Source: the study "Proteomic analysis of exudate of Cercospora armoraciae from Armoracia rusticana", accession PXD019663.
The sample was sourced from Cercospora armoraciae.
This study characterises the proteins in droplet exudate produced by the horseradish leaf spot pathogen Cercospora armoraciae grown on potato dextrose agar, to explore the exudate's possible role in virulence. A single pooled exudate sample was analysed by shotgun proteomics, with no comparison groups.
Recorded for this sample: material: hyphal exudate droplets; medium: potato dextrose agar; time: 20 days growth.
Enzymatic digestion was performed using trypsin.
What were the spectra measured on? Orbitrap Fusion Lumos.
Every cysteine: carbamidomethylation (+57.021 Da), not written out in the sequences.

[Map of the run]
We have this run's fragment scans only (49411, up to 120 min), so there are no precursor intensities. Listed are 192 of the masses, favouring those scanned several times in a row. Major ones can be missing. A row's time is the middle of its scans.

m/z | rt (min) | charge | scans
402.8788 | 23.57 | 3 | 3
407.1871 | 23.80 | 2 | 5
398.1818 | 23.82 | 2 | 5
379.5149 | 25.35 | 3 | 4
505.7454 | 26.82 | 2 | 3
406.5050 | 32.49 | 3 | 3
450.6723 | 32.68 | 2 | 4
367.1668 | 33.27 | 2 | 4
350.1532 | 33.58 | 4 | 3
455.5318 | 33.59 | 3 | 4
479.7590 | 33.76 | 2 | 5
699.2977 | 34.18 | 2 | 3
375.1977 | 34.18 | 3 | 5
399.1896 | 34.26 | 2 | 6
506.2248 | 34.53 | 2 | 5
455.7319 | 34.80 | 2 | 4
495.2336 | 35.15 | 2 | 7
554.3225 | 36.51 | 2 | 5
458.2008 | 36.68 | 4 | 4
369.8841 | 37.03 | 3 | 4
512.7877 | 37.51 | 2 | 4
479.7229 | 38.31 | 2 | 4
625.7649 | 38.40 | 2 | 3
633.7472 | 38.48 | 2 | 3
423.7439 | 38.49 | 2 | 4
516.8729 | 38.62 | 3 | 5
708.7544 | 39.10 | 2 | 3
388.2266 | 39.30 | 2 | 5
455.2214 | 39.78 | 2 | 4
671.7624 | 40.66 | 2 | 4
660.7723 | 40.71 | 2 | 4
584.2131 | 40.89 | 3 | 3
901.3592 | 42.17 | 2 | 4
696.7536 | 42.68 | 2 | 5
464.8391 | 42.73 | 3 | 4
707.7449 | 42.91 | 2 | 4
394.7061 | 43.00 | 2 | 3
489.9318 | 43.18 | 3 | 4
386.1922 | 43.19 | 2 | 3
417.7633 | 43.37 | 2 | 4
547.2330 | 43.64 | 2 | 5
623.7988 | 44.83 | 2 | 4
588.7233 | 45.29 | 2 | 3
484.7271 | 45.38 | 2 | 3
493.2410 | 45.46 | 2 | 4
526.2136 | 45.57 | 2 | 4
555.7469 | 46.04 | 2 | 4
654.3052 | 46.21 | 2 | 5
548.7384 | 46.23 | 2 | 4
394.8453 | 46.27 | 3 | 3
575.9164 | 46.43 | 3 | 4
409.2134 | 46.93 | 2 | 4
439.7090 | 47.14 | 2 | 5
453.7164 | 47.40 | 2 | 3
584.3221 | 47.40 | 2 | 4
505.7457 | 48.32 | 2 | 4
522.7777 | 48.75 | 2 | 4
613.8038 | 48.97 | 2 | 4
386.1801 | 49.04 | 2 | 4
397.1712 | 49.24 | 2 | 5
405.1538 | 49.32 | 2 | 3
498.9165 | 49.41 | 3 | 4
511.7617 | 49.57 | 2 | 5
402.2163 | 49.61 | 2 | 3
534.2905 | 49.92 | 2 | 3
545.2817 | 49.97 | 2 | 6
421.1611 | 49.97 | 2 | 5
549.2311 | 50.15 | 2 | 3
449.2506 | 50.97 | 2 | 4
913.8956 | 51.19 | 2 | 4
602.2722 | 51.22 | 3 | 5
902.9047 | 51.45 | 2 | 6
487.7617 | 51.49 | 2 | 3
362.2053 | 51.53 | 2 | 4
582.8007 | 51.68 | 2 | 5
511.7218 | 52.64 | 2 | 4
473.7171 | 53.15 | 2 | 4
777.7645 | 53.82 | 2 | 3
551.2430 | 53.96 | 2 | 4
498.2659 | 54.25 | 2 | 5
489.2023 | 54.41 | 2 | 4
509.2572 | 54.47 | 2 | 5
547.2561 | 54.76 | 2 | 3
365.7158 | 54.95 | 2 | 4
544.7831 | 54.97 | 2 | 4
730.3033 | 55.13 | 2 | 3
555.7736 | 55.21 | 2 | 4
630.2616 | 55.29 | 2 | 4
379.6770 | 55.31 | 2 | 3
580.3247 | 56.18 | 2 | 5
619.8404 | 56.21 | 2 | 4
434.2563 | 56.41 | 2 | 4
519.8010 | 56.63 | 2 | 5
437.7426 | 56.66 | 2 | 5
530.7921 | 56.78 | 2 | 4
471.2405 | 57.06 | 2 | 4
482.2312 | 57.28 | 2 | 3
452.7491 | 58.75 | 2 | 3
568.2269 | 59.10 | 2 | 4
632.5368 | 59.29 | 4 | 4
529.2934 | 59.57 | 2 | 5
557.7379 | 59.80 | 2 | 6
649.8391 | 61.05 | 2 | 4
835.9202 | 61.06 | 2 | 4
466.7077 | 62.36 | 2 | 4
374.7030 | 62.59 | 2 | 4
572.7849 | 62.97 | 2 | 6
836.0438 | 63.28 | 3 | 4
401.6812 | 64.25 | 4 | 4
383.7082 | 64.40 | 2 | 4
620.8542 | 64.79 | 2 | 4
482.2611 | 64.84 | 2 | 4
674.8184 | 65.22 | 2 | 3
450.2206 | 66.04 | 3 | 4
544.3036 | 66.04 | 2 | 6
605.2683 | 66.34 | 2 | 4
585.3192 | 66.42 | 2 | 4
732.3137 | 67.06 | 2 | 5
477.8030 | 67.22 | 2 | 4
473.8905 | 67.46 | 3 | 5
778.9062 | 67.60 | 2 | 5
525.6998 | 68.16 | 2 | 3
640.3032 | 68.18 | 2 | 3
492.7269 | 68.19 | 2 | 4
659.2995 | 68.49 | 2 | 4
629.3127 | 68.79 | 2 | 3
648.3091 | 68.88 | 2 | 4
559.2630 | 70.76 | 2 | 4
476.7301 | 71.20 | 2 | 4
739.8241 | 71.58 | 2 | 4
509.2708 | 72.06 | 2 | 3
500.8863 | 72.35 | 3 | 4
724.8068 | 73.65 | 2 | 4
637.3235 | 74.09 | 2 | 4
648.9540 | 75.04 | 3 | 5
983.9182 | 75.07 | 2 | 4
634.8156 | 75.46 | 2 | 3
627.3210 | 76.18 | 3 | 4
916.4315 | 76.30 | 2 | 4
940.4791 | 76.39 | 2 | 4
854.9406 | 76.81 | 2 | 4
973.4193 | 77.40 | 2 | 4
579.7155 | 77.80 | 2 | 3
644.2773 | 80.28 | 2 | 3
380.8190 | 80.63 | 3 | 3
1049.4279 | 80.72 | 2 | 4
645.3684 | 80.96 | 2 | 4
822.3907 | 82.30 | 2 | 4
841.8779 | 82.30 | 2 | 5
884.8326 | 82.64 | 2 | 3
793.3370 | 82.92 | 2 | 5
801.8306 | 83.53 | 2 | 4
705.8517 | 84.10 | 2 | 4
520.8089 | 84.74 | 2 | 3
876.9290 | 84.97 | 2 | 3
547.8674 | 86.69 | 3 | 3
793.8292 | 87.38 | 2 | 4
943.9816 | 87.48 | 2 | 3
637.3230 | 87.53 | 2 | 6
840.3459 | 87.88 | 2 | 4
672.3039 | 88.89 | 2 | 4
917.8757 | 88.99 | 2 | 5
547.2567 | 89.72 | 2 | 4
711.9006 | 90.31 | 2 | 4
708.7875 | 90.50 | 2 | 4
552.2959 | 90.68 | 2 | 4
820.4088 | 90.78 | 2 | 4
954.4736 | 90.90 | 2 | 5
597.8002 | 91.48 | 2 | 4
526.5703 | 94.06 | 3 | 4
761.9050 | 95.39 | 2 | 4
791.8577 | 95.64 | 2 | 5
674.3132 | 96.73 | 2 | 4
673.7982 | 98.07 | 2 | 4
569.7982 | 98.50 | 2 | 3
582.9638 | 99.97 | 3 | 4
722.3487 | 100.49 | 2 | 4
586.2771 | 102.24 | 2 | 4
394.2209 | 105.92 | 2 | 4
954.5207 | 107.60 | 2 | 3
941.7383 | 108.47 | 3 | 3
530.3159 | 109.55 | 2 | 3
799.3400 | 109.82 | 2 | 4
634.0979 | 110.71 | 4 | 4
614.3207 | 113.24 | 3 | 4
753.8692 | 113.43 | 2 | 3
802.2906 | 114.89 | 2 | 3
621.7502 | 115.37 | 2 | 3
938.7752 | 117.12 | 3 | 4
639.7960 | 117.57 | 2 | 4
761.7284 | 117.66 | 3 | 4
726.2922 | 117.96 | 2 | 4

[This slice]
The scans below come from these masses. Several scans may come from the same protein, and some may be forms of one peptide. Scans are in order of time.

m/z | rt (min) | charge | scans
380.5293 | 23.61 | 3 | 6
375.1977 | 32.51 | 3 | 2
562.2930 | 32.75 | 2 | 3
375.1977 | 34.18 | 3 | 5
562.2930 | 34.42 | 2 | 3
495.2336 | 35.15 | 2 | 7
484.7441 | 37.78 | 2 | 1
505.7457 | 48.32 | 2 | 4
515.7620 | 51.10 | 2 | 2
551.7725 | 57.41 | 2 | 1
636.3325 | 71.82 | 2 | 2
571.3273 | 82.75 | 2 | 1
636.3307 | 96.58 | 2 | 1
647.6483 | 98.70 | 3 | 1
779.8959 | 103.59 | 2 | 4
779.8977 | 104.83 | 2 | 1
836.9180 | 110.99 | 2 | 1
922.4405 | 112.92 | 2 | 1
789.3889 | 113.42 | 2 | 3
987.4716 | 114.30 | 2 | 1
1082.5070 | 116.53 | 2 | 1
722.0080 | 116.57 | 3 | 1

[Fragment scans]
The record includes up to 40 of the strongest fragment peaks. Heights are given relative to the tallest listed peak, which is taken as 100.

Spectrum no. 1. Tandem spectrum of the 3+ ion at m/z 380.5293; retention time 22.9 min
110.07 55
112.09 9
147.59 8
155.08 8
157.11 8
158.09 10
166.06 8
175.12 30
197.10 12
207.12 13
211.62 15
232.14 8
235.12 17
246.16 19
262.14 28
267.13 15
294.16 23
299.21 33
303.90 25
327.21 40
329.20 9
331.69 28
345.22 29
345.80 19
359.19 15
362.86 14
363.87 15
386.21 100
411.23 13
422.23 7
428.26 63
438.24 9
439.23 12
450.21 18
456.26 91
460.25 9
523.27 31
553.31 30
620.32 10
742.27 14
Possible sequences: {"RGIEPHGM(+15.99)AR": "high, 99%"}
Source protein: Uncharacterized protein (CKM354_001256800, A0A9P3FM89, Cercospora kikuchii)
Peak annotations:
110.07 55 imm(H)
112.09 9 imm(R-NH3)
147.59 8 ?
155.08 8 ?
157.11 8 y(1)-H2O
158.09 10 y(1)-NH3
166.06 8 ?
175.12 30 y(1)
197.10 12 b(2)-NH3
207.12 13 ?
211.62 15 ?
232.14 8 ?
235.12 17 ?
246.16 19 y(2)
262.14 28 ?
267.13 15 ?
294.16 23 ?
299.21 33 ?
303.90 25 ?
327.21 40 b(3)
329.20 9 y(3)-CH4SO
331.69 28 ?
345.22 29 ?
345.80 19 ?
359.19 15 ?
362.86 14 ?
363.87 15 ?
386.21 100 y(4)-CH4SO
411.23 13 ?
422.23 7 ?
428.26 63 a(4)
438.24 9 b(4)-H2O
439.23 12 b(4)-NH3
450.21 18 y(4)
456.26 91 b(4)
460.25 9 ?
523.27 31 y(5)-CH4SO
553.31 30 b(5)
620.32 10 y(6)-CH4SO
742.27 14 ?

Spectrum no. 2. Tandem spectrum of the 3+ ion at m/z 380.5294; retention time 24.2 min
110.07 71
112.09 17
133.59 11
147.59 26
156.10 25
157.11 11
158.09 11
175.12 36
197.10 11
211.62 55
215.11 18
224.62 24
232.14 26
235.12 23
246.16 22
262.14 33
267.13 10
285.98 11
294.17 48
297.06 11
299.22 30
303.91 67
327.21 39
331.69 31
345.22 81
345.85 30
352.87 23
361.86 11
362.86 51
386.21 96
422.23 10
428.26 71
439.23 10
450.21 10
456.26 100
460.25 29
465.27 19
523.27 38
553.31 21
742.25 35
The same precursor as scan 1. The peaks in common include that scan's b(3), b(4), b(5), y(1), y(2) and y(4).
Possible sequences: {"RGIEPHGM(+15.99)AR": "high, 99%"}
Source protein: Uncharacterized protein (CKM354_001256800, A0A9P3FM89, Cercospora kikuchii)
Peak annotations:
110.07 71 imm(H)
112.09 17 imm(R-NH3)
133.59 11 ?
147.59 26 ?
156.10 25 ?
157.11 11 y(1)-H2O
158.09 11 y(1)-NH3
175.12 36 y(1)
197.10 11 y(3)++
211.62 55 ?
215.11 18 ?
224.62 24 ?
232.14 26 ?
235.12 23 ?
246.16 22 y(2)
262.14 33 ?
267.13 10 ?
285.98 11 ?
294.17 48 ?
297.06 11 ?
299.22 30 a(3)
303.91 67 ?
327.21 39 b(3)
331.69 31 ?
345.22 81 ?
345.85 30 ?
352.87 23 ?
361.86 11 ?
362.86 51 ?
386.21 96 y(4)-CH4SO
422.23 10 ?
428.26 71 a(4)
439.23 10 b(4)-NH3
450.21 10 y(4)
456.26 100 b(4)
460.25 29 ?
465.27 19 ?
523.27 38 y(5)-CH4SO
553.31 21 b(5)
742.25 35 ?

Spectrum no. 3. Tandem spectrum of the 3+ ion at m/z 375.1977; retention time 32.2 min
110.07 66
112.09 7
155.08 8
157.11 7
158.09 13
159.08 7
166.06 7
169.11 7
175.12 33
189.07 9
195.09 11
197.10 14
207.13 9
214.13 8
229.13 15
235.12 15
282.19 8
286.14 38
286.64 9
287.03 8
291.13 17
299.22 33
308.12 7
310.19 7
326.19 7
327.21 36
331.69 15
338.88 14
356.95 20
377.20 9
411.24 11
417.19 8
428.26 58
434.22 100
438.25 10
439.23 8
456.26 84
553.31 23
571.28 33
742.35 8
Compared with scan 1, this peptide measures about 15.99 Da lighter. Shared peaks include scan 1's b(3), b(4), b(5) and y(1). Moved by the same mass: scan 1's y(4) to 434.22.
Possible sequences: {"RGIEPHGMAR": "high, 99%"}
Source protein: Uncharacterized protein (CKM354_001256800, A0A9P3FM89, Cercospora kikuchii)
Peak annotations:
110.07 66 imm(H)
112.09 7 imm(R-NH3)
155.08 8 ?
157.11 7 y(1)-H2O
158.09 13 y(1)-NH3
159.08 7 ?
166.06 7 ?
169.11 7 ?
175.12 33 y(1)
189.07 9 int(GM)
195.09 11 int(HG)
197.10 14 b(2)-NH3
207.13 9 int(PH-CO)
214.13 8 b(2)
229.13 15 y(2)-NH3
235.12 15 int(PH)
282.19 8 ?
286.14 38 y(5)++
286.64 9 ?
287.03 8 ?
291.13 17 ?
299.22 33 a(3)
308.12 7 ?
310.19 7 b(3)-NH3
326.19 7 ?
327.21 36 b(3)
331.69 15 ?
338.88 14 ?
356.95 20 ?
377.20 9 y(3)
411.24 11 ?
417.19 8 y(4)-NH3
428.26 58 a(4)
434.22 100 y(4)
438.25 10 b(4)-H2O
439.23 8 b(4)-NH3
456.26 84 b(4)
553.31 23 b(5)
571.28 33 y(5)
742.35 8 ?

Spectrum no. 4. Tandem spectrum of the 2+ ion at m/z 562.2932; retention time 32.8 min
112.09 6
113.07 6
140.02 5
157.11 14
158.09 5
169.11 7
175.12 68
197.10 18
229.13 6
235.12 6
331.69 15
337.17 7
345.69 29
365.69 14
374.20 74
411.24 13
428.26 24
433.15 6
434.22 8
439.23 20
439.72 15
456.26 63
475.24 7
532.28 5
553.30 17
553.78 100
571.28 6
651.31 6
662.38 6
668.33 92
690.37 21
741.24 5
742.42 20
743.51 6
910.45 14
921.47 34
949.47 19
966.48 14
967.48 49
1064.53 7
Same neutral mass as scan 3, in a different charge state. Recurring here: that scan's b(4), y(1), y(4) and y(5).
Possible sequences: {"RGIEPHGMAR": "high, 99%"}
Source protein: Uncharacterized protein (CKM354_001256800, A0A9P3FM89, Cercospora kikuchii)
Peak annotations:
112.09 6 imm(R-NH3)
113.07 6 ?
140.02 5 ?
157.11 14 y(1)-H2O
158.09 5 y(1)-NH3
169.11 7 ?
175.12 68 y(1)
197.10 18 b(2)-NH3
229.13 6 y(2)-NH3
235.12 6 int(PH)
331.69 15 ?
337.17 7 b(6)-NH3++
345.69 29 b(6)++
365.69 14 b(7)-NH3++
374.20 74 b(7)++
411.24 13 ?
428.26 24 a(4)
433.15 6 ?
434.22 8 y(4)
439.23 20 b(4)-NH3
439.72 15 b(8)++
456.26 63 b(4)
475.24 7 b(9)++
532.28 5 ?
553.30 17 ?
553.78 100 parent-NH3++
571.28 6 y(5)
651.31 6 y(6)-NH3
662.38 6 a(6)
668.33 92 y(6)
690.37 21 b(6)
741.24 5 ?
742.42 20 ?
743.51 6 ?
910.45 14 y(8)
921.47 34 a(9)
949.47 19 b(9)
966.48 14 ?
967.48 49 y(9)
1064.53 7 ?

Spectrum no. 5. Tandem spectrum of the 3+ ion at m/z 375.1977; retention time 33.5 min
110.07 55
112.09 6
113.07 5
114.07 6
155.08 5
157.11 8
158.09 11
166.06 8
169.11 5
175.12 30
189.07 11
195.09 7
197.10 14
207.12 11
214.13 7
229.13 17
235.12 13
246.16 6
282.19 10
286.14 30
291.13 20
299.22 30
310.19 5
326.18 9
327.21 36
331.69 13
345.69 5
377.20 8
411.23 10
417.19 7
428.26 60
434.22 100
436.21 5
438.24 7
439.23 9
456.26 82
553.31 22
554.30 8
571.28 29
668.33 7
The same precursor as scan 3. Recurring here: scan 3's b(3), b(4), b(5), y(1), y(3), y(4), y(5) and y(5)++.
Possible sequences: {"RGIEPHGMAR": "high, 99%"}
Source protein: Uncharacterized protein (CKM354_001256800, A0A9P3FM89, Cercospora kikuchii)
Peak annotations:
110.07 55 imm(H)
112.09 6 imm(R-NH3)
113.07 5 ?
114.07 6 ?
155.08 5 ?
157.11 8 y(1)-H2O
158.09 11 y(1)-NH3
166.06 8 ?
169.11 5 ?
175.12 30 y(1)
189.07 11 ?
195.09 7 int(HG)
197.10 14 b(2)-NH3
207.12 11 int(PH-CO)
214.13 7 b(2)
229.13 17 y(2)-NH3
235.12 13 int(PH)
246.16 6 y(2)
282.19 10 ?
286.14 30 y(5)++
291.13 20 ?
299.22 30 a(3)
310.19 5 b(3)-NH3
326.18 9 ?
327.21 36 b(3)
331.69 13 ?
345.69 5 b(6)++
377.20 8 y(3)
411.23 10 ?
417.19 7 y(4)-NH3
428.26 60 a(4)
434.22 100 y(4)
436.21 5 ?
438.24 7 b(4)-H2O
439.23 9 b(4)-NH3
456.26 82 b(4)
553.31 22 b(5)
554.30 8 ?
571.28 29 y(5)
668.33 7 y(6)

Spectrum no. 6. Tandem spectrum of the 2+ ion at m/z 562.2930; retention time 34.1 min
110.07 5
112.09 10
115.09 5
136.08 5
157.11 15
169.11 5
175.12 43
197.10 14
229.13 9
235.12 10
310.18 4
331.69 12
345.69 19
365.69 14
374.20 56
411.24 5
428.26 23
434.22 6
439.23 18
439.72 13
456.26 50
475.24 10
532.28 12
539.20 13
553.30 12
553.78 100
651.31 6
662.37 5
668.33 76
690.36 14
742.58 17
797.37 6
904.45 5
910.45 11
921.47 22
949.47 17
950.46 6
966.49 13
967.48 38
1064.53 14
The same neutral mass as scan 3, at another charge, but 2 min later. Shared peaks include scan 3's b(4), y(1) and y(4).
Possible sequences: {"RGIEPHGMAR": "high, 99%"}
Source protein: Uncharacterized protein (CKM354_001256800, A0A9P3FM89, Cercospora kikuchii)
Peak annotations:
110.07 5 imm(H)
112.09 10 imm(R-NH3)
115.09 5 ?
136.08 5 ?
157.11 15 y(1)-H2O
169.11 5 ?
175.12 43 y(1)
197.10 14 b(2)-NH3
229.13 9 y(2)-NH3
235.12 10 int(PH)
310.18 4 b(3)-NH3
331.69 12 ?
345.69 19 b(6)++
365.69 14 b(7)-NH3++
374.20 56 b(7)++
411.24 5 ?
428.26 23 a(4)
434.22 6 y(4)
439.23 18 b(4)-NH3
439.72 13 b(8)++
456.26 50 b(4)
475.24 10 b(9)++
532.28 12 ?
539.20 13 ?
553.30 12 ?
553.78 100 parent-NH3++
651.31 6 y(6)-NH3
662.37 5 ?
668.33 76 y(6)
690.36 14 b(6)
742.58 17 ?
797.37 6 y(7)
904.45 5 ?
910.45 11 y(8)
921.47 22 a(9)
949.47 17 b(9)
950.46 6 y(9)-NH3
966.49 13 ?
967.48 38 y(9)
1064.53 14 ?

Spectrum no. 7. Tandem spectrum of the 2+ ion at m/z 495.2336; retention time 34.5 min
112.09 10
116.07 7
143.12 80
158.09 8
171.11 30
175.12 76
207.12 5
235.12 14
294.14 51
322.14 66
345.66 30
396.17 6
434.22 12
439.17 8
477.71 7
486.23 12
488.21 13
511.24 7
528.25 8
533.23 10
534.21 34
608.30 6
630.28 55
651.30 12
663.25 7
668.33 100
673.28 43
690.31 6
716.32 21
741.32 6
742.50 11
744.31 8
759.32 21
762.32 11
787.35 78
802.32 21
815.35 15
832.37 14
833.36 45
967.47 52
Compared with scan 3, this peptide measures about 134.12 Da lighter. Recurring here: that scan's y(1) and y(4). Shifted by that mass: that scan's b(4) to 322.14 (b(3) here).
Possible sequences: {"GIEPHGMAR and a sodium ion in place of a proton (+21.982 Da), position not fixed by the fragments": "fairly high, 90%"}
Source protein: Uncharacterized protein (CKM354_001256800, A0A9P3FM89, Cercospora kikuchii)
Peak annotations:
112.09 10 imm(R-NH3)
116.07 7 ?
143.12 80 a(2)
158.09 8 y(1)-NH3
171.11 30 b(2)
175.12 76 y(1)
207.12 5 int(PH-CO)
235.12 14 int(PH)
294.14 51 a(3)
322.14 66 b(3)
345.66 30 ?
396.17 6 ?
434.22 12 y(4)
439.17 8 ?
477.71 7 ?
486.23 12 parent-H2O++
488.21 13 ?
511.24 7 ?
528.25 8 ?
533.23 10 ?
534.21 34 ?
608.30 6 ?
630.28 55 ?
651.30 12 y(6)-NH3
663.25 7 ?
668.33 100 y(6)
673.28 43 ?
690.31 6 ?
716.32 21 a(7)
741.32 6 ?
742.50 11 ?
744.31 8 b(7)
759.32 21 ?
762.32 11 ?
787.35 78 a(8)
802.32 21 y(7)-NH3
815.35 15 b(8)
832.37 14 ?
833.36 45 ?
967.47 52 ?

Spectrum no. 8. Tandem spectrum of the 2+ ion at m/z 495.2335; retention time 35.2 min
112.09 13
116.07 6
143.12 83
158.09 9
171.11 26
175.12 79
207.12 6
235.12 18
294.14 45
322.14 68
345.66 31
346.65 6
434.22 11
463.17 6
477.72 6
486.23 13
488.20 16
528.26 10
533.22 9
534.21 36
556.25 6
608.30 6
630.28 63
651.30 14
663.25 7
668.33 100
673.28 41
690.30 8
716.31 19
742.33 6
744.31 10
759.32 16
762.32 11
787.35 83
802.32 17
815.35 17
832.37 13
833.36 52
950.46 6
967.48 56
The same precursor as scan 7. Recurring here: scan 7's b(2), b(3), b(7), b(8), y(1), y(4) and y(6).
Possible sequences: {"GIEPHGMAR and a sodium ion in place of a proton (+21.982 Da), position not fixed by the fragments": "fairly high, 90%"}
Source protein: Uncharacterized protein (CKM354_001256800, A0A9P3FM89, Cercospora kikuchii)
Peak annotations:
112.09 13 imm(R-NH3)
116.07 6 ?
143.12 83 a(2)
158.09 9 y(1)-NH3
171.11 26 b(2)
175.12 79 y(1)
207.12 6 int(PH-CO)
235.12 18 int(PH)
294.14 45 a(3)
322.14 68 b(3)
345.66 31 ?
346.65 6 ?
434.22 11 y(4)
463.17 6 ?
477.72 6 ?
486.23 13 parent-H2O++
488.20 16 ?
528.26 10 a(5)
533.22 9 ?
534.21 36 ?
556.25 6 b(5)
608.30 6 ?
630.28 63 ?
651.30 14 y(6)-NH3
663.25 7 ?
668.33 100 y(6)
673.28 41 ?
690.30 8 ?
716.31 19 a(7)
742.33 6 ?
744.31 10 b(7)
759.32 16 ?
762.32 11 ?
787.35 83 a(8)
802.32 17 y(7)-NH3
815.35 17 b(8)
832.37 13 ?
833.36 52 ?
950.46 6 ?
967.48 56 ?

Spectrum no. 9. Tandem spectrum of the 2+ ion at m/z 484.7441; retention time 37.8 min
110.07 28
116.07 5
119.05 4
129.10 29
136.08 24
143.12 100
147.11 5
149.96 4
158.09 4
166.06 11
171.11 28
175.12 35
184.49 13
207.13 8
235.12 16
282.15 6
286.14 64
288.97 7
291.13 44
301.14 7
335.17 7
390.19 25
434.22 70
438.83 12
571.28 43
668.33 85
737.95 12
Possible sequences: {"GIEPHGMAR selected as M+1": "high, 99%"}
Source protein: Uncharacterized protein (CKM354_001256800, A0A9P3FM89, Cercospora kikuchii)
Peak annotations:
110.07 28 imm(H)
116.07 5 ?
119.05 4 ?
129.10 29 ?
136.08 24 ?
143.12 100 a(2)
147.11 5 ?
149.96 4 ?
158.09 4 y(1)-NH3
166.06 11 ?
171.11 28 b(2)
175.12 35 y(1)
184.49 13 ?
207.13 8 int(PH-CO)
235.12 16 int(PH)
282.15 6 b(3)-H2O
286.14 64 y(5)++
288.97 7 ?
291.13 44 ?
301.14 7 ?
335.17 7 ?
390.19 25 y(7)-H2O++
434.22 70 y(4)
438.83 12 ?
571.28 43 y(5)
668.33 85 y(6)
737.95 12 ?

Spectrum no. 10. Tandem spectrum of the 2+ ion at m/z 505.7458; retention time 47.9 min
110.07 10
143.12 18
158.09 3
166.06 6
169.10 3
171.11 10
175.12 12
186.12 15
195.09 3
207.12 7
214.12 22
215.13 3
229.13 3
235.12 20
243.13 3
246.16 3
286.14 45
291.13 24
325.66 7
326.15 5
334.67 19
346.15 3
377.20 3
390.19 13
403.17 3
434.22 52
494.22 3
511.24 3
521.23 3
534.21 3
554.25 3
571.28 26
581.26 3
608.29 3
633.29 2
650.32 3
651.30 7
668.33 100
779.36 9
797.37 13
Against scan 7, the neutral mass is about 21.02 Da heavier. Shared peaks include scan 7's y(1), y(4) and y(6).
Possible sequences: {"(+43.01)-GIEPHGMAR": "fairly high, 90%"}
Source protein: Uncharacterized protein (CKM354_001256800, A0A9P3FM89, Cercospora kikuchii)
Peak annotations:
110.07 10 imm(H)
143.12 18 ?
158.09 3 y(1)-NH3
166.06 6 ?
169.10 3 ?
171.11 10 ?
175.12 12 y(1)
186.12 15 a(2)
195.09 3 int(HG)
207.12 7 int(PH-CO)
214.12 22 b(2)
215.13 3 ?
229.13 3 y(2)-NH3
235.12 20 int(PH)
243.13 3 int(IE)
246.16 3 y(2)
286.14 45 y(5)++
291.13 24 ?
325.66 7 ?
326.15 5 ?
334.67 19 y(6)++
346.15 3 ?
377.20 3 y(3)
390.19 13 y(7)-H2O++
403.17 3 ?
434.22 52 y(4)
494.22 3 int(PHGMA)
511.24 3 ?
521.23 3 ?
534.21 3 ?
554.25 3 y(5)-NH3
571.28 26 y(5)
581.26 3 ?
608.29 3 ?
633.29 2 ?
650.32 3 ?
651.30 7 y(6)-NH3
668.33 100 y(6)
779.36 9 y(7)-H2O
797.37 13 y(7)

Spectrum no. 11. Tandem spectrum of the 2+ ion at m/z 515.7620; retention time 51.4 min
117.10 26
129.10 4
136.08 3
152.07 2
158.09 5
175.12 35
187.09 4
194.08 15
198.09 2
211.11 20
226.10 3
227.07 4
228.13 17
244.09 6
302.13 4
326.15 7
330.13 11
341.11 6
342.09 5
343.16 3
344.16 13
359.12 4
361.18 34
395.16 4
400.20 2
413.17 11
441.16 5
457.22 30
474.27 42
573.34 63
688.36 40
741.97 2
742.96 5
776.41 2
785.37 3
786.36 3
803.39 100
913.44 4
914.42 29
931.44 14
Possible sequences: {"VQDDVLGER": "high, 99%"}
Source protein: Uncharacterized protein (CKM354_001256800, A0A9P3FM89, Cercospora kikuchii)
Peak annotations:
117.10 26 ?
129.10 4 ?
136.08 3 ?
152.07 2 ?
158.09 5 y(1)-NH3
175.12 35 y(1)
187.09 4 ?
194.08 15 ?
198.09 2 ?
211.11 20 b(2)-NH3
226.10 3 ?
227.07 4 ?
228.13 17 b(2)
244.09 6 int(QD)
302.13 4 ?
326.15 7 ?
330.13 11 int(DDV)
341.11 6 ?
342.09 5 ?
343.16 3 b(3)
344.16 13 y(3)-NH3
359.12 4 int(QDD)
361.18 34 y(3)
395.16 4 ?
400.20 2 ?
413.17 11 ?
441.16 5 b(4)-NH3
457.22 30 y(8)-H2O++
474.27 42 y(4)
573.34 63 y(5)
688.36 40 y(6)
741.97 2 ?
742.96 5 ?
776.41 2 ?
785.37 3 y(7)-H2O
786.36 3 y(7)-NH3
803.39 100 y(7)
913.44 4 y(8)-H2O
914.42 29 y(8)-NH3
931.44 14 y(8)

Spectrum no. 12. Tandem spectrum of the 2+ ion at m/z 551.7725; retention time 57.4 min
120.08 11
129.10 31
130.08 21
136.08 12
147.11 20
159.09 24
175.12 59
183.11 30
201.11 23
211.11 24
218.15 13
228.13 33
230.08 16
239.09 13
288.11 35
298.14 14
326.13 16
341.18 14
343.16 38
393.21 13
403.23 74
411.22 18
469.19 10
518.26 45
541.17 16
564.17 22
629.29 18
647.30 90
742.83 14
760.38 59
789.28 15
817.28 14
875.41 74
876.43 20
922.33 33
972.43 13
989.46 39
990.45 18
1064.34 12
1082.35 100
Possible sequences: {"LNDIEDVER": "high, 99%"}
Source protein: Inorganic pyrophosphatase (CKM354_000645800, A0A9P3CF83, Cercospora kikuchii)
Peak annotations:
120.08 11 ?
129.10 31 ?
130.08 21 ?
136.08 12 ?
147.11 20 ?
159.09 24 ?
175.12 59 y(1)
183.11 30 ?
201.11 23 ?
211.11 24 b(2)-NH3
218.15 13 ?
228.13 33 b(2)
230.08 16 int(ND)
239.09 13 ?
288.11 35 ?
298.14 14 ?
326.13 16 b(3)-NH3
341.18 14 ?
343.16 38 b(3)
393.21 13 ?
403.23 74 y(3)
411.22 18 ?
469.19 10 ?
518.26 45 y(4)
541.17 16 ?
564.17 22 ?
629.29 18 y(5)-H2O
647.30 90 y(5)
742.83 14 ?
760.38 59 y(6)
789.28 15 ?
817.28 14 ?
875.41 74 y(7)
876.43 20 ?
922.33 33 ?
972.43 13 y(8)-NH3
989.46 39 y(8)
990.45 18 ?
1064.34 12 ?
1082.35 100 ?

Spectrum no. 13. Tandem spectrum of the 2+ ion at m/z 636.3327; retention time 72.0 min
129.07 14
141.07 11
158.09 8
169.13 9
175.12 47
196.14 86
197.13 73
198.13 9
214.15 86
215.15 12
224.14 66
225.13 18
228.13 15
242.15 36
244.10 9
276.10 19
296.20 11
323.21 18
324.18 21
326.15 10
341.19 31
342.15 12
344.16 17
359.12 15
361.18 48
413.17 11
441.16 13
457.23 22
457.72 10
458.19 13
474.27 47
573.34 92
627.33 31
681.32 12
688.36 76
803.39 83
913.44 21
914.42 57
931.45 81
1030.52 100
Against scan 11, this peptide measures about 241.14 Da heavier. Shared peaks include that scan's y(1), y(3), y(4), y(5), y(6), y(7) and y(8).
Possible sequences: {"QLVQDDVLGER": "high, 99%"}
Source protein: Uncharacterized protein (CKM354_001256800, A0A9P3FM89, Cercospora kikuchii)
Peak annotations:
129.07 14 ?
141.07 11 ?
158.09 8 y(1)-NH3
169.13 9 ?
175.12 47 y(1)
196.14 86 ?
197.13 73 ?
198.13 9 ?
214.15 86 a(2)
215.15 12 ?
224.14 66 b(2)-H2O
225.13 18 ?
228.13 15 int(VQ)
242.15 36 b(2)
244.10 9 ?
276.10 19 ?
296.20 11 ?
323.21 18 b(3)-H2O
324.18 21 ?
326.15 10 ?
341.19 31 ?
342.15 12 ?
344.16 17 y(3)-NH3
359.12 15 int(QDD)
361.18 48 y(3)
413.17 11 ?
441.16 13 ?
457.23 22 ?
457.72 10 ?
458.19 13 ?
474.27 47 y(4)
573.34 92 y(5)
627.33 31 parent-H2O++
681.32 12 b(6)-H2O
688.36 76 y(6)
803.39 83 y(7)
913.44 21 y(8)-H2O
914.42 57 y(8)-NH3
931.45 81 y(8)
1030.52 100 y(9)

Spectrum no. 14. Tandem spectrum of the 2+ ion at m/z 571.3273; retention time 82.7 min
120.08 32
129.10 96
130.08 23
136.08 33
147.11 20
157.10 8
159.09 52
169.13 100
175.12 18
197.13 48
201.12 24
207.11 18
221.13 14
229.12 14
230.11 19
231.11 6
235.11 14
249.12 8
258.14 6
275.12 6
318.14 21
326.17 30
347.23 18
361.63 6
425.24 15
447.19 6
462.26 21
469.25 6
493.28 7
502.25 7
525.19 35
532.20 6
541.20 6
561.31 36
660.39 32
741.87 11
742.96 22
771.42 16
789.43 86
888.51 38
Possible sequences: {"GVPVEVVDSLK": "high, 99%"}
Source protein: Eukaryotic translation initiation factor 3 subunit B (PRT1, A0A9P3FLM9, Cercospora kikuchii)
Peak annotations:
120.08 32 ?
129.10 96 a(2)
130.08 23 ?
136.08 33 ?
147.11 20 y(1)
157.10 8 b(2)
159.09 52 ?
169.13 100 ?
175.12 18 ?
197.13 48 ?
201.12 24 ?
207.11 18 ?
221.13 14 ?
229.12 14 ?
230.11 19 ?
231.11 6 ?
235.11 14 ?
249.12 8 ?
258.14 6 ?
275.12 6 ?
318.14 21 ?
326.17 30 int(PVE)
347.23 18 y(3)
361.63 6 ?
425.24 15 int(VPVE)
447.19 6 ?
462.26 21 y(4)
469.25 6 ?
493.28 7 y(9)++
502.25 7 ?
525.19 35 ?
532.20 6 ?
541.20 6 ?
561.31 36 ?
660.39 32 y(6)
741.87 11 ?
742.96 22 ?
771.42 16 y(7)-H2O
789.43 86 y(7)
888.51 38 y(8)

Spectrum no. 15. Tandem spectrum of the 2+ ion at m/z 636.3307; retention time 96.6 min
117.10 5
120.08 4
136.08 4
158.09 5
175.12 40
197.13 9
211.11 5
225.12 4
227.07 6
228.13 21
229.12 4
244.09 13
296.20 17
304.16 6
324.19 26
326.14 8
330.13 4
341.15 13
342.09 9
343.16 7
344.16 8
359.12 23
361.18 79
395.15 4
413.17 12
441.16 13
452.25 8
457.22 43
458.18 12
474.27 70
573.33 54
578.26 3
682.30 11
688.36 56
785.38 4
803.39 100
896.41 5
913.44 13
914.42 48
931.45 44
Same precursor as scan 13, but 25 min later. Recurring here: scan 13's y(1), y(3), y(4), y(5), y(6), y(7) and y(8).
Possible sequences: {"QLVQDDVLGER": "high, 98%"}
Source protein: Uncharacterized protein (CKM354_001256800, A0A9P3FM89, Cercospora kikuchii)
Peak annotations:
117.10 5 ?
120.08 4 ?
136.08 4 ?
158.09 5 y(1)-NH3
175.12 40 y(1)
197.13 9 ?
211.11 5 ?
225.12 4 b(2)-NH3
227.07 6 ?
228.13 21 int(VQ)
229.12 4 ?
244.09 13 int(QD)
296.20 17 ?
304.16 6 y(2)
324.19 26 b(3)-NH3
326.14 8 ?
330.13 4 int(DDV)
341.15 13 ?
342.09 9 ?
343.16 7 int(VQD)
344.16 8 y(3)-NH3
359.12 23 int(QDD)
361.18 79 y(3)
395.15 4 ?
413.17 12 ?
441.16 13 ?
452.25 8 b(4)-NH3
457.22 43 y(8)-H2O++
458.18 12 int(VQDD)
474.27 70 y(4)
573.33 54 y(5)
578.26 3 ?
682.30 11 b(6)-NH3
688.36 56 y(6)
785.38 4 y(7)-H2O
803.39 100 y(7)
896.41 5 ?
913.44 13 y(8)-H2O
914.42 48 y(8)-NH3
931.45 44 y(8)

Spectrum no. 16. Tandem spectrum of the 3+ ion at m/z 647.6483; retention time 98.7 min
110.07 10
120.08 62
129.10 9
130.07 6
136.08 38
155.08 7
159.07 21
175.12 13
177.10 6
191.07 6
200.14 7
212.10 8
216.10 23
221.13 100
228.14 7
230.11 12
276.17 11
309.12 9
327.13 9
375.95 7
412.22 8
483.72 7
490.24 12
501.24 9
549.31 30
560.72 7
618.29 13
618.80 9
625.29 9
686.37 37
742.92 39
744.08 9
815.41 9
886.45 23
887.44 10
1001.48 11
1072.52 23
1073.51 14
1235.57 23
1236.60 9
Possible sequences: {"TFQTNLYADAEHGFAVR selected as M+1": "fairly high, 95%"}
Source protein: Protein AIM2 (CB0940_04251, A0A2G5HMM4, Cercospora beticola)
Peak annotations:
110.07 10 imm(H)
120.08 62 imm(F)
129.10 9 ?
130.07 6 ?
136.08 38 imm(Y)
155.08 7 ?
159.07 21 ?
175.12 13 y(1)
177.10 6 ?
191.07 6 ?
200.14 7 int(NL-CO)
212.10 8 int(QT-H2O)
216.10 23 int(TN)
221.13 100 a(2)
228.14 7 int(NL)
230.11 12 int(QT)
276.17 11 ?
309.12 9 ?
327.13 9 ?
375.95 7 ?
412.22 8 ?
483.72 7 ?
490.24 12 ?
501.24 9 y(9)++
549.31 30 y(5)
560.72 7 ?
618.29 13 y(11)++
618.80 9 ?
625.29 9 ?
686.37 37 y(6)
742.92 39 ?
744.08 9 ?
815.41 9 y(7)
886.45 23 y(8)
887.44 10 ?
1001.48 11 y(9)
1072.52 23 y(10)
1073.51 14 ?
1235.57 23 y(11)
1236.60 9 ?

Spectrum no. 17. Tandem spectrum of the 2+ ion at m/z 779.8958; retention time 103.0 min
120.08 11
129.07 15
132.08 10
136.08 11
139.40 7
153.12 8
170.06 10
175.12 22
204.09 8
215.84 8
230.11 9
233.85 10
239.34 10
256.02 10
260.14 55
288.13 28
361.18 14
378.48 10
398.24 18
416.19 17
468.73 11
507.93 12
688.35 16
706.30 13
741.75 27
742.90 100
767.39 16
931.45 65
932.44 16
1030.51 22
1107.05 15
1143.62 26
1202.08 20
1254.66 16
Against scan 13, this peptide measures about 287.13 Da heavier. The peaks in common include scan 13's y(1), y(3), y(8) and y(9).
Possible sequences: {"TWQLVQDDVLGER": "high, 99%"}
Source protein: Uncharacterized protein (CKM354_001256800, A0A9P3FM89, Cercospora kikuchii)
Peak annotations:
120.08 11 ?
129.07 15 ?
132.08 10 ?
136.08 11 ?
139.40 7 ?
153.12 8 ?
170.06 10 ?
175.12 22 y(1)
204.09 8 ?
215.84 8 ?
230.11 9 ?
233.85 10 ?
239.34 10 ?
256.02 10 ?
260.14 55 a(2)
288.13 28 b(2)
361.18 14 y(3)
378.48 10 ?
398.24 18 ?
416.19 17 b(3)
468.73 11 ?
507.93 12 ?
688.35 16 ?
706.30 13 ?
741.75 27 ?
742.90 100 ?
767.39 16 ?
931.45 65 y(8)
932.44 16 ?
1030.51 22 y(9)
1107.05 15 ?
1143.62 26 ?
1202.08 20 ?
1254.66 16 ?

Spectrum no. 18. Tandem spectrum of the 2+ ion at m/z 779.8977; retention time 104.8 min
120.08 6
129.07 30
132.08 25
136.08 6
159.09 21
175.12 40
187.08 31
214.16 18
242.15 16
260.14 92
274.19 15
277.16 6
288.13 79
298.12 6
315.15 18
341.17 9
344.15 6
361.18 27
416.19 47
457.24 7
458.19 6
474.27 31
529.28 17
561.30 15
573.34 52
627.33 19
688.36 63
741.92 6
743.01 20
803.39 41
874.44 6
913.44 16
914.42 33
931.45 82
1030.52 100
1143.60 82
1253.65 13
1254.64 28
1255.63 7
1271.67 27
The same precursor as scan 17, but 2 min later. Shared peaks include that scan's b(2), b(3), y(1), y(3), y(8) and y(9).
Possible sequences: {"TWQLVQDDVLGER": "high, 99%"}
Source protein: Uncharacterized protein (CKM354_001256800, A0A9P3FM89, Cercospora kikuchii)
Peak annotations:
120.08 6 ?
129.07 30 ?
132.08 25 ?
136.08 6 ?
159.09 21 imm(W)
175.12 40 y(1)
187.08 31 ?
214.16 18 int(QL-CO)
242.15 16 int(QL)
260.14 92 a(2)
274.19 15 ?
277.16 6 ?
288.13 79 b(2)
298.12 6 ?
315.15 18 int(WQ)
341.17 9 ?
344.15 6 y(3)-NH3
361.18 27 y(3)
416.19 47 b(3)
457.24 7 y(4)-NH3
458.19 6 int(VQDD)
474.27 31 y(4)
529.28 17 b(4)
561.30 15 ?
573.34 52 y(5)
627.33 19 y(11)-H2O++
688.36 63 y(6)
741.92 6 ?
743.01 20 ?
803.39 41 y(7)
874.44 6 ?
913.44 16 y(8)-H2O
914.42 33 y(8)-NH3
931.45 82 y(8)
1030.52 100 y(9)
1143.60 82 y(10)
1253.65 13 y(11)-H2O
1254.64 28 y(11)-NH3
1255.63 7 b(11)
1271.67 27 ?

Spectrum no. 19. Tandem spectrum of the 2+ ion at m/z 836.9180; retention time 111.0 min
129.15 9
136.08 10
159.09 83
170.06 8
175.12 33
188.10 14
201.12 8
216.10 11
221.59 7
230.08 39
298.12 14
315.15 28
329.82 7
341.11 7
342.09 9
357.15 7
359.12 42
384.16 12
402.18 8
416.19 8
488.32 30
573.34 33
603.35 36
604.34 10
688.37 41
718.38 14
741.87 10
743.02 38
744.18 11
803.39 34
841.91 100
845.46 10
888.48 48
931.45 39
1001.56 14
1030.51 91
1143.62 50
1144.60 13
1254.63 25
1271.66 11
Compared with scan 18, this peptide measures about 114.04 Da heavier. The peaks in common include scan 18's y(1), y(5), y(6), y(7), y(8), y(9) and y(10). Moved by the same mass: that scan's b(2) to 402.18 (b(3) here).
Possible sequences: {"NTWQLVQDDVLGER": "high, 99%"}
Source protein: Uncharacterized protein (CKM354_001256800, A0A9P3FM89, Cercospora kikuchii)
Peak annotations:
129.15 9 ?
136.08 10 ?
159.09 83 imm(W)
170.06 8 ?
175.12 33 y(1)
188.10 14 a(2)
201.12 8 ?
216.10 11 b(2)
221.59 7 ?
230.08 39 ?
298.12 14 ?
315.15 28 int(WQ)
329.82 7 ?
341.11 7 ?
342.09 9 ?
357.15 7 ?
359.12 42 int(QDD)
384.16 12 b(3)-H2O
402.18 8 b(3)
416.19 8 int(TWQ)
488.32 30 ?
573.34 33 y(5)
603.35 36 ?
604.34 10 ?
688.37 41 y(6)
718.38 14 ?
741.87 10 ?
743.02 38 ?
744.18 11 ?
803.39 34 y(7)
841.91 100 ?
845.46 10 ?
888.48 48 ?
931.45 39 y(8)
1001.56 14 ?
1030.51 91 y(9)
1143.62 50 y(10)
1144.60 13 ?
1254.63 25 y(11)-NH3
1271.66 11 y(11)

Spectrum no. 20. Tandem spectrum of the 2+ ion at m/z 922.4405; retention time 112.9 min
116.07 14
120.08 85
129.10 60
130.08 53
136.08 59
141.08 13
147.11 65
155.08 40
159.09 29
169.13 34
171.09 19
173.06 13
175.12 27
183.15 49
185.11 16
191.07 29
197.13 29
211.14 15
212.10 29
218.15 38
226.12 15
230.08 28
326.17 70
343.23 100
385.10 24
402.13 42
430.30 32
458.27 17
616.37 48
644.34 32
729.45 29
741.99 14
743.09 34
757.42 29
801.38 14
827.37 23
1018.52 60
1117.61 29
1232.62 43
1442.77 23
Possible sequences: {"GDNDPLDVCEIGELVAK": "high, 99%"}
Source protein: Inorganic pyrophosphatase (CKM354_000645800, A0A9P3CF83, Cercospora kikuchii)
Peak annotations:
116.07 14 ?
120.08 85 ?
129.10 60 y(1)-H2O
130.08 53 ?
136.08 59 ?
141.08 13 ?
147.11 65 y(1)
155.08 40 ?
159.09 29 ?
169.13 34 ?
171.09 19 ?
173.06 13 b(2)
175.12 27 ?
183.15 49 ?
185.11 16 ?
191.07 29 ?
197.13 29 ?
211.14 15 ?
212.10 29 ?
218.15 38 y(2)
226.12 15 ?
230.08 28 ?
326.17 70 int(DPL)
343.23 100 ?
385.10 24 b(4)-NH3
402.13 42 ?
430.30 32 y(4)
458.27 17 ?
616.37 48 y(6)
644.34 32 ?
729.45 29 y(7)
741.99 14 ?
743.09 34 ?
757.42 29 ?
801.38 14 ?
827.37 23 ?
1018.52 60 y(9)
1117.61 29 y(10)
1232.62 43 y(11)
1442.77 23 y(13)

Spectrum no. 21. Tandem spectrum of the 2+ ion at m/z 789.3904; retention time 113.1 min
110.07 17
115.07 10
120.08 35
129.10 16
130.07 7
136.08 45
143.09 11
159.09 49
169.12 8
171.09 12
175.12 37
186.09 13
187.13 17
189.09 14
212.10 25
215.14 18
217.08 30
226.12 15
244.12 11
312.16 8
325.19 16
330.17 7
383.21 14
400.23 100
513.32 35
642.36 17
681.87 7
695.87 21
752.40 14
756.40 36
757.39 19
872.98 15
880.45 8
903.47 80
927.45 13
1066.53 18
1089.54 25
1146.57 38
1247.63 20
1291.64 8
Possible sequences: {"TDLTGWFNELPAGR selected as M+1": "high, 99%"}
Source protein: Uncharacterized protein (CKM354_000136100, A0A9P3CFW1, Cercospora kikuchii)
Peak annotations:
110.07 17 ?
115.07 10 ?
120.08 35 imm(F)
129.10 16 ?
130.07 7 ?
136.08 45 ?
143.09 11 ?
159.09 49 imm(W)
169.12 8 ?
171.09 12 ?
175.12 37 y(1)
186.09 13 ?
187.13 17 ?
189.09 14 a(2)
212.10 25 ?
215.14 18 int(LT)
217.08 30 b(2)
226.12 15 int(PAG)
244.12 11 ?
312.16 8 b(3)-H2O
325.19 16 ?
330.17 7 b(3)
383.21 14 y(4)-NH3
400.23 100 y(4)
513.32 35 y(5)
642.36 17 y(6)
681.87 7 ?
695.87 21 ?
752.40 14 ?
756.40 36 y(7)
757.39 19 ?
872.98 15 ?
880.45 8 ?
903.47 80 y(8)
927.45 13 ?
1066.53 18 ?
1089.54 25 y(9)
1146.57 38 y(10)
1247.63 20 y(11)
1291.64 8 ?

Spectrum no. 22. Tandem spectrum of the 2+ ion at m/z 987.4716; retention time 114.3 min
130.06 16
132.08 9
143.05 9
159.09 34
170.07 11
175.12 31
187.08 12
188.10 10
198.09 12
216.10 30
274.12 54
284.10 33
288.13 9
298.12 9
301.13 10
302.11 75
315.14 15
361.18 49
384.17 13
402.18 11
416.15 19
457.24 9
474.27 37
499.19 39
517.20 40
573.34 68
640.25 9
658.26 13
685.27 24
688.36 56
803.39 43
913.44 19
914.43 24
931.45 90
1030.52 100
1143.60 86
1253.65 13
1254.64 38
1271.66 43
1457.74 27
Relative to scan 19, the neutral mass is about 301.11 Da heavier. Shared peaks include scan 19's y(1), y(5), y(6), y(7), y(8), y(9), y(10) and y(11). Shifted by that mass: that scan's b(2) to 517.20 (b(4) here).
Possible sequences: {"DWNTWQLVQDDVLGER": "high, 99%"}
Source protein: Uncharacterized protein (CKM354_001256800, A0A9P3FM89, Cercospora kikuchii)
Peak annotations:
130.06 16 ?
132.08 9 ?
143.05 9 ?
159.09 34 imm(W)
170.07 11 ?
175.12 31 y(1)
187.08 12 ?
188.10 10 int(NT-CO)
198.09 12 int(NT-H2O)
216.10 30 int(NT)
274.12 54 a(2)
284.10 33 b(2)-H2O
288.13 9 int(TW)
298.12 9 ?
301.13 10 int(WN)
302.11 75 b(2)
315.14 15 int(WQ)
361.18 49 y(3)
384.17 13 int(WNT-H2O)
402.18 11 int(WNT)
416.15 19 ?
457.24 9 y(4)-NH3
474.27 37 y(4)
499.19 39 b(4)-H2O
517.20 40 b(4)
573.34 68 y(5)
640.25 9 ?
658.26 13 ?
685.27 24 b(5)-H2O
688.36 56 y(6)
803.39 43 y(7)
913.44 19 y(8)-H2O
914.43 24 y(8)-NH3
931.45 90 y(8)
1030.52 100 y(9)
1143.60 86 y(10)
1253.65 13 y(11)-H2O
1254.64 38 y(11)-NH3
1271.66 43 y(11)
1457.74 27 y(12)

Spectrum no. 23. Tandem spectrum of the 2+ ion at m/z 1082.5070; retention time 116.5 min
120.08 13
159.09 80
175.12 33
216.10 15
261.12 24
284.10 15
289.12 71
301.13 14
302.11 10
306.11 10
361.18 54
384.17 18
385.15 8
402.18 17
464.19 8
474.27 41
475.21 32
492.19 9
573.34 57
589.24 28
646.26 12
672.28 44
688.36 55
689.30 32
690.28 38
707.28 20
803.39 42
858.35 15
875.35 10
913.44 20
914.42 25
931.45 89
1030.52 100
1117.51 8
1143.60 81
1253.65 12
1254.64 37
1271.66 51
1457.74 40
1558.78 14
Relative to scan 22, this peptide measures about 190.07 Da heavier. Shared peaks include that scan's y(5), y(6), y(7), y(8), y(9), y(10), y(11) and y(12). Shifted by that mass: that scan's b(2) to 492.19 (b(3) here), b(4) to 707.28 (b(5) here).
Possible sequences: {"(+43.01)-FDWNTWQLVQDDVLGER": "medium, 80%"}
Source protein: Uncharacterized protein (CKM354_001256800, A0A9P3FM89, Cercospora kikuchii), if the peptide is right
Peak annotations:
120.08 13 imm(F)
159.09 80 imm(W)
175.12 33 y(1)
216.10 15 int(NT)
261.12 24 ?
284.10 15 ?
289.12 71 ?
301.13 14 int(WN)
302.11 10 int(DW)
306.11 10 b(2)
361.18 54 y(3)
384.17 18 int(WNT-H2O)
385.15 8 ?
402.18 17 int(WNT)
464.19 8 a(3)
474.27 41 y(4)
475.21 32 ?
492.19 9 b(3)
573.34 57 y(5)
589.24 28 ?
646.26 12 ?
672.28 44 ?
688.36 55 y(6)
689.30 32 ?
690.28 38 ?
707.28 20 b(5)
803.39 42 y(7)
858.35 15 ?
875.35 10 b(6)-H2O
913.44 20 y(8)-H2O
914.42 25 y(8)-NH3
931.45 89 y(8)
1030.52 100 y(9)
1117.51 8 ?
1143.60 81 y(10)
1253.65 12 y(11)-H2O
1254.64 37 y(11)-NH3
1271.66 51 y(11)
1457.74 40 y(12)
1558.78 14 y(13)

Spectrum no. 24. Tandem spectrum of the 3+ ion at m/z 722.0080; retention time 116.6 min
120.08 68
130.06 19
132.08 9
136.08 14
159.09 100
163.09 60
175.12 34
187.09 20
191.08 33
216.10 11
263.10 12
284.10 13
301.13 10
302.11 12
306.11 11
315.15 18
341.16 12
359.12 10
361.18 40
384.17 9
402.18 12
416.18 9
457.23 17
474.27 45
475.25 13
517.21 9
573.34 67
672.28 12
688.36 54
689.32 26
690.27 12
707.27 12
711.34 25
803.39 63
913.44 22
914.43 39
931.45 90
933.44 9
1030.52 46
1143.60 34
Relative to scan 22, this peptide measures about 190.07 Da heavier. Recurring here: that scan's y(3), y(4), y(5), y(6), y(7), y(8), y(9) and y(10). Moved by the same mass: scan 22's b(4) to 707.27 (b(5) here).
Possible sequences: {"(+43.01)-FDWNTWQLVQDDVLGER": "fairly high, 85%"}
Source protein: Uncharacterized protein (CKM354_001256800, A0A9P3FM89, Cercospora kikuchii)
Peak annotations:
120.08 68 imm(F)
130.06 19 ?
132.08 9 ?
136.08 14 ?
159.09 100 imm(W)
163.09 60 a(1)
175.12 34 y(1)
187.09 20 ?
191.08 33 b(1)
216.10 11 int(NT)
263.10 12 ?
284.10 13 ?
301.13 10 int(WN)
302.11 12 int(DW)
306.11 11 b(2)
315.15 18 int(WQ)
341.16 12 ?
359.12 10 int(QDD)
361.18 40 y(3)
384.17 9 int(WNT-H2O)
402.18 12 int(WNT)
416.18 9 ?
457.23 17 y(8)-H2O++
474.27 45 y(4)
475.25 13 ?
517.21 9 int(DWNT)
573.34 67 y(5)
672.28 12 ?
688.36 54 y(6)
689.32 26 ?
690.27 12 ?
707.27 12 b(5)
711.34 25 ?
803.39 63 y(7)
913.44 22 y(8)-H2O
914.43 39 y(8)-NH3
931.45 90 y(8)
933.44 9 ?
1030.52 46 y(9)
1143.60 34 y(10)

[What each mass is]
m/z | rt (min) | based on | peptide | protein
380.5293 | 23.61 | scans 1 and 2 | RGIEPHGM(+15.99)AR | Uncharacterized protein (A0A9P3FM89)
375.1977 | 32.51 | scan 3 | RGIEPHGMAR | Uncharacterized protein (A0A9P3FM89)
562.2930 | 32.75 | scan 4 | RGIEPHGMAR | Uncharacterized protein (A0A9P3FM89)
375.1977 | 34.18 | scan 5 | RGIEPHGMAR | Uncharacterized protein (A0A9P3FM89)
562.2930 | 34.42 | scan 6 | RGIEPHGMAR | Uncharacterized protein (A0A9P3FM89)
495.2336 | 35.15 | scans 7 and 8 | GIEPHGMAR with a sodium ion in place of a proton (+21.982 Da); the site is not settled | Uncharacterized protein (A0A9P3FM89)
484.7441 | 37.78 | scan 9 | GIEPHGMAR selected as M+1 | Uncharacterized protein (A0A9P3FM89)
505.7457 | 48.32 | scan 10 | (+43.01)-GIEPHGMAR | Uncharacterized protein (A0A9P3FM89)
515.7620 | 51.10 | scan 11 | VQDDVLGER | Uncharacterized protein (A0A9P3FM89)
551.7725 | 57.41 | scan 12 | LNDIEDVER | Inorganic pyrophosphatase (A0A9P3CF83)
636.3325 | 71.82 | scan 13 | QLVQDDVLGER | Uncharacterized protein (A0A9P3FM89)
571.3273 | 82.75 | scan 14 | GVPVEVVDSLK | PRT1
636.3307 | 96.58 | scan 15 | QLVQDDVLGER | Uncharacterized protein (A0A9P3FM89)
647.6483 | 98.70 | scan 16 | TFQTNLYADAEHGFAVR selected as M+1 | Protein AIM2 (A0A2G5HMM4)
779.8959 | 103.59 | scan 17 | TWQLVQDDVLGER | Uncharacterized protein (A0A9P3FM89)
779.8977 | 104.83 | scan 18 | TWQLVQDDVLGER | Uncharacterized protein (A0A9P3FM89)
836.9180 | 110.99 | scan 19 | NTWQLVQDDVLGER | Uncharacterized protein (A0A9P3FM89)
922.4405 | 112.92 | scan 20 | GDNDPLDVCEIGELVAK | Inorganic pyrophosphatase (A0A9P3CF83)
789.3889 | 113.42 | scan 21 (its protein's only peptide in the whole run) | TDLTGWFNELPAGR selected as M+1 | Uncharacterized protein (A0A9P3CFW1) (rests on one peptide)
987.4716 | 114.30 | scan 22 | DWNTWQLVQDDVLGER | Uncharacterized protein (A0A9P3FM89)
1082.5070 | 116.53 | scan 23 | (+43.01)-FDWNTWQLVQDDVLGER (uncertain) | Uncharacterized protein (A0A9P3FM89), if the peptide is right
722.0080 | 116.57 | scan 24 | (+43.01)-FDWNTWQLVQDDVLGER | Uncharacterized protein (A0A9P3FM89)

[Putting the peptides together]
- Scans 1, 2, 3, 4, 5, 6, 7, 8, 9, 10, 11, 13, 15, 17, 18, 19, 22 and 24: 8 peptides of Uncharacterized protein (CKM354_001256800, A0A9P3FM89, Cercospora kikuchii). These scans cover residues 72-88 and 114-123 of its 144 residues. Scan 23 may belong here too.
- Scans 12 and 20: 2 peptides of Inorganic pyrophosphatase (CKM354_000645800, A0A9P3CF83, Cercospora kikuchii). These scans cover residues 201-217 and 255-263 of its 373 residues.